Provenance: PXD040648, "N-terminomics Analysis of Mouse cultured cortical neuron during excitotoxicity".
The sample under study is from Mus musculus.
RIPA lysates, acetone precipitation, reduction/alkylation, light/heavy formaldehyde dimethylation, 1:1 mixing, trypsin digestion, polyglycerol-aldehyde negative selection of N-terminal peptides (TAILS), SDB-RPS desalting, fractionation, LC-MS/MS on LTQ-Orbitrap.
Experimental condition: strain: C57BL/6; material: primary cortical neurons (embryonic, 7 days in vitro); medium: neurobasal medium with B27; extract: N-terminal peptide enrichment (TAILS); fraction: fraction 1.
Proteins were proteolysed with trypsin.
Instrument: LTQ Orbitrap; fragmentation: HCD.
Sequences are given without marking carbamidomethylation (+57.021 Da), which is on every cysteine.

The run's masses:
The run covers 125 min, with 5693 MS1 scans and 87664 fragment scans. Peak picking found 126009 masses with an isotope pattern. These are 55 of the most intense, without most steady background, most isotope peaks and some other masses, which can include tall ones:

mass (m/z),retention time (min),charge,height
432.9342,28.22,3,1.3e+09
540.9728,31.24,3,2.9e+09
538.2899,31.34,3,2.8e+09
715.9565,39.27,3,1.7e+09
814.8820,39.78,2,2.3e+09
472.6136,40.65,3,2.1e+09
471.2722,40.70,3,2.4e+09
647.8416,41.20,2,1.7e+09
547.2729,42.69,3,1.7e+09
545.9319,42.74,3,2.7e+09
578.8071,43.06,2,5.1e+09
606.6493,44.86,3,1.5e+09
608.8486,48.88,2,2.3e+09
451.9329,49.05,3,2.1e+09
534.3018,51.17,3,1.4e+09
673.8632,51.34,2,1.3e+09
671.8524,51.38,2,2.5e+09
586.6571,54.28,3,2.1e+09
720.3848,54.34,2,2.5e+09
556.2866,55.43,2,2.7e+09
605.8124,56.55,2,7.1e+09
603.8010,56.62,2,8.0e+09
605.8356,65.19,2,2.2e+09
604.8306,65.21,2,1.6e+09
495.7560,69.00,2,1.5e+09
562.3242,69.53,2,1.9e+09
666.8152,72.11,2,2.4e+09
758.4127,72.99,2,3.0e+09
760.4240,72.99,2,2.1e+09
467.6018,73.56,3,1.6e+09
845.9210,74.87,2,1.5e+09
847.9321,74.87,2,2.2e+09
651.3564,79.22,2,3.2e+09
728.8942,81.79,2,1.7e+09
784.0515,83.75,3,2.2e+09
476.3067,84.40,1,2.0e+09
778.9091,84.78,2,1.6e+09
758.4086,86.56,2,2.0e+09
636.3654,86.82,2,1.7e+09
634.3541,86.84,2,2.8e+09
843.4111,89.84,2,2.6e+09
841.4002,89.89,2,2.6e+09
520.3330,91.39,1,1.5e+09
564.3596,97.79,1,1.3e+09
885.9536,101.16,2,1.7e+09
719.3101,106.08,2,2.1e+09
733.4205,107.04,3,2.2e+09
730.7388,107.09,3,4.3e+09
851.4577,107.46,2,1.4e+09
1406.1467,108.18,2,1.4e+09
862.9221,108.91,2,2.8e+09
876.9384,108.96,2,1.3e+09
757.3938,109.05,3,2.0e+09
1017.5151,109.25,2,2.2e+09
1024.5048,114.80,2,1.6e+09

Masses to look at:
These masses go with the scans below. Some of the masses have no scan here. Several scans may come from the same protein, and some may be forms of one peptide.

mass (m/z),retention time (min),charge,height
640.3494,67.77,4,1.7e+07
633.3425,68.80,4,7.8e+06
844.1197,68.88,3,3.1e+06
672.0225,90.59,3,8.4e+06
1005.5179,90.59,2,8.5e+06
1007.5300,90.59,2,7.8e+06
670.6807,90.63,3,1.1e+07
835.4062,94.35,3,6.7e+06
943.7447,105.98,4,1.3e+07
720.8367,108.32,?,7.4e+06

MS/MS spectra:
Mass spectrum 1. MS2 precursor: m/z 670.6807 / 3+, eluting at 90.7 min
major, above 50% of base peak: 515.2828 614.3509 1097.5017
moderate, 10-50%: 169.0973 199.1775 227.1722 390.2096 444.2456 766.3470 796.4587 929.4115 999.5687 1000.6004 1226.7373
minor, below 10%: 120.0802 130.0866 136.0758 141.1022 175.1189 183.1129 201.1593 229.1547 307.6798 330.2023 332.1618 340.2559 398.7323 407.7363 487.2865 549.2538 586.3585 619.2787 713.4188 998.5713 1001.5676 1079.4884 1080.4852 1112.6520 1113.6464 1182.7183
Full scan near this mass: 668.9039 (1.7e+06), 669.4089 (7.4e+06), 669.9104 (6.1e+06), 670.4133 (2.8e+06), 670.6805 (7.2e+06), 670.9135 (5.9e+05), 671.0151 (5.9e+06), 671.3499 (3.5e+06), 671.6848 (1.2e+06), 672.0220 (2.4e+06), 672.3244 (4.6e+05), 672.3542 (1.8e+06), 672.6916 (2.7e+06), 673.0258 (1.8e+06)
Ion assignments: 120.0802: immonium F | 130.0866: b1 | 136.0758: immonium Y | 141.1022: internal PA-CO | 169.0973: internal PA | 175.1189: y1 | 201.1593: a2 | 229.1547: b2 | 330.2023: b3 | 332.1618: internal PAY | 390.2096: y3 | 444.2456: b4 | 487.2865: a5 | 515.2828: b5 | 549.2538: y9²⁺ | 586.3585: a6 | 614.3509: b6 | 619.2787: y5 | 713.4188: b7 | 766.3470: y6 | 796.4587: b8-H2O | 929.4115: y7 | 1079.4884: y9-H2O | 1097.5017: y9
Interpretation: (+28.03)-TVTNAVVTVPAYFNDSQR
Estimated confidence: probable

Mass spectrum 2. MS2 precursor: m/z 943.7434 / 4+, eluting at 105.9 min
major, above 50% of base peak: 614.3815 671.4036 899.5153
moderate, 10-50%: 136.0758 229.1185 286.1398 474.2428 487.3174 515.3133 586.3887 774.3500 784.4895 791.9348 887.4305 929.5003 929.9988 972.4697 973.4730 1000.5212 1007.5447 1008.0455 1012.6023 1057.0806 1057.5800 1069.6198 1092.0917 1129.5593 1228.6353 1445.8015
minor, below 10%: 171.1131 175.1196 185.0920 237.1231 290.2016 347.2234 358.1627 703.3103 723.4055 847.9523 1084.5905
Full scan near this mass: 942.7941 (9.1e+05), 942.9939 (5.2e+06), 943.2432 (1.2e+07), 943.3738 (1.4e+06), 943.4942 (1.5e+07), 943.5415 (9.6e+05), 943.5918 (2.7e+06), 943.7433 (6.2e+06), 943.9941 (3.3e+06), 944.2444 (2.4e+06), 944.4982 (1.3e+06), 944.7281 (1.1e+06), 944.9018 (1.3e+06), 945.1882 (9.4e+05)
Ion assignments: 136.0758: immonium Y | 175.1196: y1 | 286.1398: internal GID | 474.2428: y4 | 703.3103: y6 | 774.3500: y7 | 887.4305: y8 | 1000.5212: y9 | 1129.5593: y10 | 1228.6353: y11
Interpretation: (+28.03)-SK(+28.03)GPAVGIDLGTTYSCVGVFQHGK(+28.03)VEIIANDQGNR
Estimated confidence: uncertain

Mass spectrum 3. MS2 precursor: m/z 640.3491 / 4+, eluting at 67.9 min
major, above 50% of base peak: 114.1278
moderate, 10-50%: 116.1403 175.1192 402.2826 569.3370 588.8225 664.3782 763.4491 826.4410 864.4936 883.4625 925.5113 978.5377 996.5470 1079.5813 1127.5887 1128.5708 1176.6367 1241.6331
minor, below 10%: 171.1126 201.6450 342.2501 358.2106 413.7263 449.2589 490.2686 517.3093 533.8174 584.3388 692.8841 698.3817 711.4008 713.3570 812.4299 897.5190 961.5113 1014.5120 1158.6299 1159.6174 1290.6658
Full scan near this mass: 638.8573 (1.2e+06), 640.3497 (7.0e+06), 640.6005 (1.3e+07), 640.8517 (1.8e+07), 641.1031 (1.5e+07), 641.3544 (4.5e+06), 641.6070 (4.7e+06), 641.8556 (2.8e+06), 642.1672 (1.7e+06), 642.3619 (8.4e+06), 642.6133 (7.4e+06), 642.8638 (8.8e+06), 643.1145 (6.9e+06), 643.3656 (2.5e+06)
Ion assignments: 114.1278: a1 | 171.1126: internal IG | 175.1192: y1 | 201.6450: y3²⁺ | 402.2826: y3 | 490.2686: internal FDAK(+28.03) | 517.3093: y4 | 533.8174: b10²⁺ | 588.8225: y10²⁺ | 664.3782: y5 | 763.4491: y6 | 864.4936: y7 | 961.5113: y8-NH3 | 978.5377: y8 | 1079.5813: y9 | 1158.6299: y10-H2O | 1159.6174: y10-NH3 | 1176.6367: y10
Interpretation: (+28.03)-LIGDAAK(+28.03)NQVAMNPTNTVFDAK(+28.03)R
Estimated confidence: probable

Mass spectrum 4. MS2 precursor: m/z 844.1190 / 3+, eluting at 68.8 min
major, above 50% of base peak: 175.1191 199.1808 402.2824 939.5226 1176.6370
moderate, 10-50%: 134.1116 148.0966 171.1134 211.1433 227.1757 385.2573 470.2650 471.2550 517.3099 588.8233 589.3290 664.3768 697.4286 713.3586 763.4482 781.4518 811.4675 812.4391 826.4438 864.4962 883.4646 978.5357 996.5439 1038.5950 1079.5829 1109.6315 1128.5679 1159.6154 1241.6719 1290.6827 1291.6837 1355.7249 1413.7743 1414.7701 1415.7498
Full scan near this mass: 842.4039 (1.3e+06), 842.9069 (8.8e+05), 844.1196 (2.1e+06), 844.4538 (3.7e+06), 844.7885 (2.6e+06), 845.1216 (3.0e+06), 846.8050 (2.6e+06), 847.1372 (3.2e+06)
Relative to scan 3, this peptide measures about 28.03 Da lighter. Recurring here: scan 3's y4, y5, y6, y7, y8, y9, y10 and y10²⁺.
Ion assignments: 171.1134: internal IG | 175.1191: y1 | 199.1808: a2 | 227.1757: b2 | 385.2573: y3-NH3 | 402.2824: y3 | 470.2650: b5 | 517.3099: y4 | 588.8233: y10²⁺ | 589.3290: y10²⁺ iso1 | 664.3768: y5 | 697.4286: b7 | 763.4482: y6 | 811.4675: b8 | 864.4962: y7 | 939.5226: b9 | 978.5357: y8 | 1038.5950: b10 | 1079.5829: y9 | 1109.6315: b11 | 1159.6154: y10-NH3 | 1176.6370: y10 | 1290.6827: y11 | 1291.6837: y11 iso1
Interpretation: LIGDAAK(+28.03)NQVAMNPTNTVFDAK(+28.03)R
Estimated confidence: favoured

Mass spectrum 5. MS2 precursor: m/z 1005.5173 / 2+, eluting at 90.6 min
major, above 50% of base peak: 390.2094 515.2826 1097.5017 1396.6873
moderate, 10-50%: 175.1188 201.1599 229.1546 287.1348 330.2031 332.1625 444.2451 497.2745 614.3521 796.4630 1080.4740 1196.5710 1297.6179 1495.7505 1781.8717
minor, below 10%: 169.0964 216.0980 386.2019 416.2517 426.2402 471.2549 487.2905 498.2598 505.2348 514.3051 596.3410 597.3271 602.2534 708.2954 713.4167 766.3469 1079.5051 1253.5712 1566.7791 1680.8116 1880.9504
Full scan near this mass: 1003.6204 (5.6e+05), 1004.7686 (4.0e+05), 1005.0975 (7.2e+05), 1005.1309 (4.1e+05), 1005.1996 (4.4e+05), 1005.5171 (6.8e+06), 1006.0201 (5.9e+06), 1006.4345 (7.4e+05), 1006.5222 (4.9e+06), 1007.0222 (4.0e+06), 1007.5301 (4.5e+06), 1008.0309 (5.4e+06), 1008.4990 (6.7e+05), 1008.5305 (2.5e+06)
Same neutral mass as scan 1, at another charge and at about the same time. The peaks in common include scan 1's b4, b5, b6, b7, y1, y3, y6 and y9.
Ion assignments: 169.0964: internal PA | 175.1188: y1 | 201.1599: a2 | 216.0980: internal TN | 229.1546: b2 | 287.1348: internal TNA | 330.2031: b3 | 332.1625: internal PAY | 386.2019: internal VTNA | 390.2094: y3 | 416.2517: a4 | 444.2451: b4 | 487.2905: a5 | 497.2745: b5-H2O | 498.2598: b5-NH3 | 505.2348: y4 | 515.2826: b5 | 596.3410: b6-H2O | 597.3271: b6-NH3 | 602.2534: y5-NH3 | 614.3521: b6 | 708.2954: internal PAYFND | 713.4167: b7 | 766.3469: y6 | 796.4630: b8-H2O | 1080.4740: y9-NH3 | 1097.5017: y9 | 1196.5710: y10 | 1297.6179: y11 | 1396.6873: y12 | 1495.7505: y13 | 1566.7791: y14 | 1781.8717: y16 | 1880.9504: y17
Interpretation: (+28.03)-TVTNAVVTVPAYFNDSQR
Estimated confidence: probable

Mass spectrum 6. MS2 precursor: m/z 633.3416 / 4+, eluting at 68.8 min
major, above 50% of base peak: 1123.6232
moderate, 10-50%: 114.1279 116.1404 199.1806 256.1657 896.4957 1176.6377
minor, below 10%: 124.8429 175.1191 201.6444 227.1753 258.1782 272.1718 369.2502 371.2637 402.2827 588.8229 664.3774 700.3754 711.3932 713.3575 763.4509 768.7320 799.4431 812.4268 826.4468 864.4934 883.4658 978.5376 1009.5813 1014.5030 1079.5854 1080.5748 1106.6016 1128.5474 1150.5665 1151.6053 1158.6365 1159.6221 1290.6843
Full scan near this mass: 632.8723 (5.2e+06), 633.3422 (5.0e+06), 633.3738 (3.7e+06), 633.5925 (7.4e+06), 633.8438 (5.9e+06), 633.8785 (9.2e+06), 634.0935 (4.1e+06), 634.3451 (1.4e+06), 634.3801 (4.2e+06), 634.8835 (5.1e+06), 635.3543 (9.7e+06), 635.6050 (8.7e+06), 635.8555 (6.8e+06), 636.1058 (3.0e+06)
Against scan 3, this peptide measures about 28.03 Da lighter. The peaks in common include that scan's y3²⁺, y5, y6, y7, y8, y9, y10 and y10²⁺.
Ion assignments: 175.1191: y1 | 199.1806: a2 | 201.6444: y3²⁺ | 227.1753: b2 | 402.2827: y3 | 588.8229: y10²⁺ | 664.3774: y5 | 763.4509: y6 | 768.7320: y21³⁺ | 864.4934: y7 | 978.5376: y8 | 1079.5854: y9 | 1158.6365: y10-H2O | 1159.6221: y10-NH3 | 1176.6377: y10 | 1290.6843: y11
Interpretation: LIGDAAK(+28.03)NQVAMNPTNTVFDAK(+28.03)R
Estimated confidence: favoured

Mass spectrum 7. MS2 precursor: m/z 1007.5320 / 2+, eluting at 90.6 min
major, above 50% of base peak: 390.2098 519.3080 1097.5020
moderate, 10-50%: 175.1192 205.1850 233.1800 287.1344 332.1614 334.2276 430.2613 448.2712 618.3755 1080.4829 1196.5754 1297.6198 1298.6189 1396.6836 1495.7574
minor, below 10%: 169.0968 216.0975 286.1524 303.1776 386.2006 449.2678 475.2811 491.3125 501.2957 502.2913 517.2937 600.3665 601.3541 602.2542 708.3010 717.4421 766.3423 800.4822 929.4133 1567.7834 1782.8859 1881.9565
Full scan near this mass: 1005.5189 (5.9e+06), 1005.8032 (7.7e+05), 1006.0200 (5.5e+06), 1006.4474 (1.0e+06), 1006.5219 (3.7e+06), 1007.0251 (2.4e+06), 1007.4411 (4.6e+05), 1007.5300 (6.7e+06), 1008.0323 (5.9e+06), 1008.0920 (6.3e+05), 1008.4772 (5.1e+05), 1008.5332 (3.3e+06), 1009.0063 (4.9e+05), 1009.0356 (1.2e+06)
Relative to scan 1, the neutral mass is about 4.03 Da heavier. The peaks in common include that scan's y1, y3, y6, y7 and y9. Shifted by that mass: that scan's b2 to 233.1800, b3 to 334.2276, b4 to 448.2712, b5 to 519.3080, b6 to 618.3755.
Ion assignments: 169.0968: internal PA | 175.1192: y1 | 205.1850: a2 | 216.0975: internal TN | 233.1800: b2 | 286.1524: y2-NH3 | 287.1344: internal TNA | 303.1776: y2 | 332.1614: internal PAY | 334.2276: b3 | 386.2006: internal VTNA | 390.2098: y3 | 430.2613: b4-H2O | 448.2712: b4 | 491.3125: a5 | 501.2957: b5-H2O | 519.3080: b5 | 600.3665: b6-H2O | 601.3541: b6-NH3 | 602.2542: y5-NH3 | 618.3755: b6 | 708.3010: internal PAYFND | 717.4421: b7 | 766.3423: y6 | 800.4822: b8-H2O | 929.4133: y7 | 1080.4829: y9-NH3 | 1097.5020: y9 | 1196.5754: y10 | 1297.6198: y11 | 1298.6189: y11 iso1 | 1396.6836: y12 | 1495.7574: y13
Interpretation: (+32.06)-TVTNAVVTVPAYFNDSQR
Estimated confidence: probable

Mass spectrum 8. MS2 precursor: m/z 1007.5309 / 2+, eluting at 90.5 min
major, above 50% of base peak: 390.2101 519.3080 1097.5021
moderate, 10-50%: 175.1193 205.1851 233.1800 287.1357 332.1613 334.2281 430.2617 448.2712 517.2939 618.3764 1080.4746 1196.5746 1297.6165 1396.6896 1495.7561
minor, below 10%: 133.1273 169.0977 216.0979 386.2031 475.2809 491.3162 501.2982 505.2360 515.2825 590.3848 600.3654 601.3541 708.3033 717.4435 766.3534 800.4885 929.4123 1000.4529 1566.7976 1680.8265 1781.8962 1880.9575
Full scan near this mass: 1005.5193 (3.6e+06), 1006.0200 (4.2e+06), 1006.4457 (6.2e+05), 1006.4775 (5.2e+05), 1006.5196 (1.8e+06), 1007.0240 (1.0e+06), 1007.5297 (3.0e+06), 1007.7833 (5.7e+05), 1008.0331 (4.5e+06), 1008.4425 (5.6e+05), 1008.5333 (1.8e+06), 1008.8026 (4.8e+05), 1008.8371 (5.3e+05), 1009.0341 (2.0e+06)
Same precursor as scan 7 and at about the same time. The peaks in common include scan 7's y3, y6, y7, y9, y10, y11, y12 and y13.
Ion assignments: 169.0977: internal PA | 175.1193: y1 | 205.1851: a2 | 216.0979: internal TN | 233.1800: b2 | 287.1357: internal TNA | 332.1613: internal PAY | 334.2281: b3 | 386.2031: internal VTNA | 390.2101: y3 | 430.2617: b4-H2O | 448.2712: b4 | 491.3162: a5 | 501.2982: b5-H2O | 505.2360: y4 | 519.3080: b5 | 590.3848: a6 | 600.3654: b6-H2O | 601.3541: b6-NH3 | 618.3764: b6 | 708.3033: internal PAYFND | 717.4435: b7 | 766.3534: y6 | 800.4885: b8-H2O | 929.4123: y7 | 1000.4529: y8 | 1080.4746: y9-NH3 | 1097.5021: y9 | 1196.5746: y10 | 1297.6165: y11 | 1396.6896: y12 | 1495.7561: y13 | 1566.7976: y14 | 1680.8265: y15 | 1781.8962: y16 | 1880.9575: y17
Interpretation: (+32.06)-TVTNAVVTVPAYFNDSQR
Estimated confidence: probable

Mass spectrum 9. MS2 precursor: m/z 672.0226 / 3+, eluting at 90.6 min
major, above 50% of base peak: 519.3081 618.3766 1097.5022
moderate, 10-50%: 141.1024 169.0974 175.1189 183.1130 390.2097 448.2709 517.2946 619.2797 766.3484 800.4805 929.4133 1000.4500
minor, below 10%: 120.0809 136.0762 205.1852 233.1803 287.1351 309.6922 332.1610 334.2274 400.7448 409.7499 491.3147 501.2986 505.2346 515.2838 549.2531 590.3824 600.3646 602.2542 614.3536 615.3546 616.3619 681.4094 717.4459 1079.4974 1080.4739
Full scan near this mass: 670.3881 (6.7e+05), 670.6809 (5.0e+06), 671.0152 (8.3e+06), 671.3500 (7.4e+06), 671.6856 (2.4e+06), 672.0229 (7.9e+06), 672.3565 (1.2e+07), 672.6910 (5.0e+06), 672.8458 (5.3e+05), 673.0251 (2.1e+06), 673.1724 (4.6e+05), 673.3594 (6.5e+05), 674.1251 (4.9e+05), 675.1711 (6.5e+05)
Same neutral mass as scan 8, in a different charge state and at about the same time. The peaks in common include scan 8's b7, y1, y3, y4, y6, y7, y8 and y9.
Ion assignments: 120.0809: immonium F | 136.0762: immonium Y | 141.1024: internal PA-CO | 169.0974: internal PA | 175.1189: y1 | 205.1852: a2 | 233.1803: b2 | 287.1351: internal TNA | 332.1610: internal PAY | 334.2274: b3 | 390.2097: y3 | 448.2709: b4 | 491.3147: a5 | 501.2986: b5-H2O | 505.2346: y4 | 519.3081: b5 | 549.2531: y9²⁺ | 590.3824: a6 | 600.3646: b6-H2O | 602.2542: y5-NH3 | 618.3766: b6 | 619.2797: y5 | 717.4459: b7 | 766.3484: y6 | 800.4805: b8-H2O | 929.4133: y7 | 1000.4500: y8 | 1079.4974: y9-H2O | 1080.4739: y9-NH3 | 1097.5022: y9
Interpretation: (+32.06)-TVTNAVVTVPAYFNDSQR
Estimated confidence: probable

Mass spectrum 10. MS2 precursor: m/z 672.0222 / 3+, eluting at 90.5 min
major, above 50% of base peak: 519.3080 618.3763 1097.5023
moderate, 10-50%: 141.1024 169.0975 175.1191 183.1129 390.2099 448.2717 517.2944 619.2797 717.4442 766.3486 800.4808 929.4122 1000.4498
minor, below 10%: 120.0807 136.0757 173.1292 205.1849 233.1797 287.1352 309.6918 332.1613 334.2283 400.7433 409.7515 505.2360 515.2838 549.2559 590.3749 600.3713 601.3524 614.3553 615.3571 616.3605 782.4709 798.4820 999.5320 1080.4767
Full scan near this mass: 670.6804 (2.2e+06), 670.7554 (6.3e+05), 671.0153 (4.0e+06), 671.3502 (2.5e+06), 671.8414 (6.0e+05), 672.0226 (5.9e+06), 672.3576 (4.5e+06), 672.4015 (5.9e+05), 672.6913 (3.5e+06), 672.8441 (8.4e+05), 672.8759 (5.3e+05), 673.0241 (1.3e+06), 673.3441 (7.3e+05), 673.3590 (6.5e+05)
Same precursor as scan 9 and at about the same time. The peaks in common include scan 9's y3, y4, y5, y6, y7, y8, y9 and y9²⁺.
Ion assignments: 120.0807: immonium F | 136.0757: immonium Y | 141.1024: internal PA-CO | 169.0975: internal PA | 175.1191: y1 | 205.1849: a2 | 233.1797: b2 | 287.1352: internal TNA | 332.1613: internal PAY | 334.2283: b3 | 390.2099: y3 | 448.2717: b4 | 505.2360: y4 | 519.3080: b5 | 549.2559: y9²⁺ | 600.3713: b6-H2O | 601.3524: b6-NH3 | 618.3763: b6 | 619.2797: y5 | 717.4442: b7 | 766.3486: y6 | 800.4808: b8-H2O | 929.4122: y7 | 1000.4498: y8 | 1080.4767: y9-NH3 | 1097.5023: y9
Interpretation: (+32.06)-TVTNAVVTVPAYFNDSQR
Estimated confidence: probable

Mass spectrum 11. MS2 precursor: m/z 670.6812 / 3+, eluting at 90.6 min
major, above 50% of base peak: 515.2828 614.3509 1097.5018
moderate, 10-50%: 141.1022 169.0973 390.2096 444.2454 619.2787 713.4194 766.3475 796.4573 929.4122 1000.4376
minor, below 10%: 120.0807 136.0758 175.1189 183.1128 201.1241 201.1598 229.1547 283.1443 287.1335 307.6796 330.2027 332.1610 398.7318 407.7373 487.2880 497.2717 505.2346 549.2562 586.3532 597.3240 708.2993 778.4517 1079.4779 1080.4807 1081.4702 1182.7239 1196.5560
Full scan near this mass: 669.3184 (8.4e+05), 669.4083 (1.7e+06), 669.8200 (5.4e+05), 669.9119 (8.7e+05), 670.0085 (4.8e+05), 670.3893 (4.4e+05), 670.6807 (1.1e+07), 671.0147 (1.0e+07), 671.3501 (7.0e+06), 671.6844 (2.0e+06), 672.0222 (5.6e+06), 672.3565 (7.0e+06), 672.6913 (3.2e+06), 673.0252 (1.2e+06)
Same precursor as scan 1 and at about the same time. The peaks in common include that scan's b7, y1, y3, y5, y6, y7, y9 and y9²⁺.
Ion assignments: 120.0807: immonium F | 136.0758: immonium Y | 141.1022: internal PA-CO | 169.0973: internal PA | 175.1189: y1 | 183.1128: internal VT-H2O | 201.1241: internal VT | 201.1598: a2 | 229.1547: b2 | 287.1335: internal TNA | 330.2027: b3 | 332.1610: internal PAY | 390.2096: y3 | 444.2454: b4 | 487.2880: a5 | 497.2717: b5-H2O | 505.2346: y4 | 515.2828: b5 | 549.2562: y9²⁺ | 586.3532: a6 | 597.3240: b6-NH3 | 614.3509: b6 | 619.2787: y5 | 708.2993: internal PAYFND | 713.4194: b7 | 766.3475: y6 | 796.4573: b8-H2O | 929.4122: y7 | 1080.4807: y9-NH3 | 1097.5018: y9
Interpretation: (+28.03)-TVTNAVVTVPAYFNDSQR
Estimated confidence: probable

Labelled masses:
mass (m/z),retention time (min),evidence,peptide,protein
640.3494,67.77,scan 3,(+28.03)-LIGDAAK(+28.03)NQVAMNPTNTVFDAK(+28.03)R,Hspa8
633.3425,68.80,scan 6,LIGDAAK(+28.03)NQVAMNPTNTVFDAK(+28.03)R (uncertain),"Hspa8, if the peptide is right"
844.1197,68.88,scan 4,LIGDAAK(+28.03)NQVAMNPTNTVFDAK(+28.03)R (uncertain),"Hspa8, if the peptide is right"
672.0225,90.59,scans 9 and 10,(+32.06)-TVTNAVVTVPAYFNDSQR,Hspa8
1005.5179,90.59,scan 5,(+28.03)-TVTNAVVTVPAYFNDSQR,Hspa8
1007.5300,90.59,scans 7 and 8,(+32.06)-TVTNAVVTVPAYFNDSQR,Hspa8
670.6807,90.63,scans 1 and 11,(+28.03)-TVTNAVVTVPAYFNDSQR,Hspa8
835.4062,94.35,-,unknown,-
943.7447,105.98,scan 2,(+28.03)-SK(+28.03)GPAVGIDLGTTYSCVGVFQHGK(+28.03)VEIIANDQGNR (only a guess),"Hspa8, if the peptide is right"
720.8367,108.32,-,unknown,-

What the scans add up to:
- Scans 1, 3, 5, 7, 8, 9, 10 and 11: 2 peptides of Heat shock cognate 71 kDa protein (Hspa8, P63017). These scans cover residues 50-72 and 138-155 of its 646 residues. Scans 2, 4 and 6 may belong here too.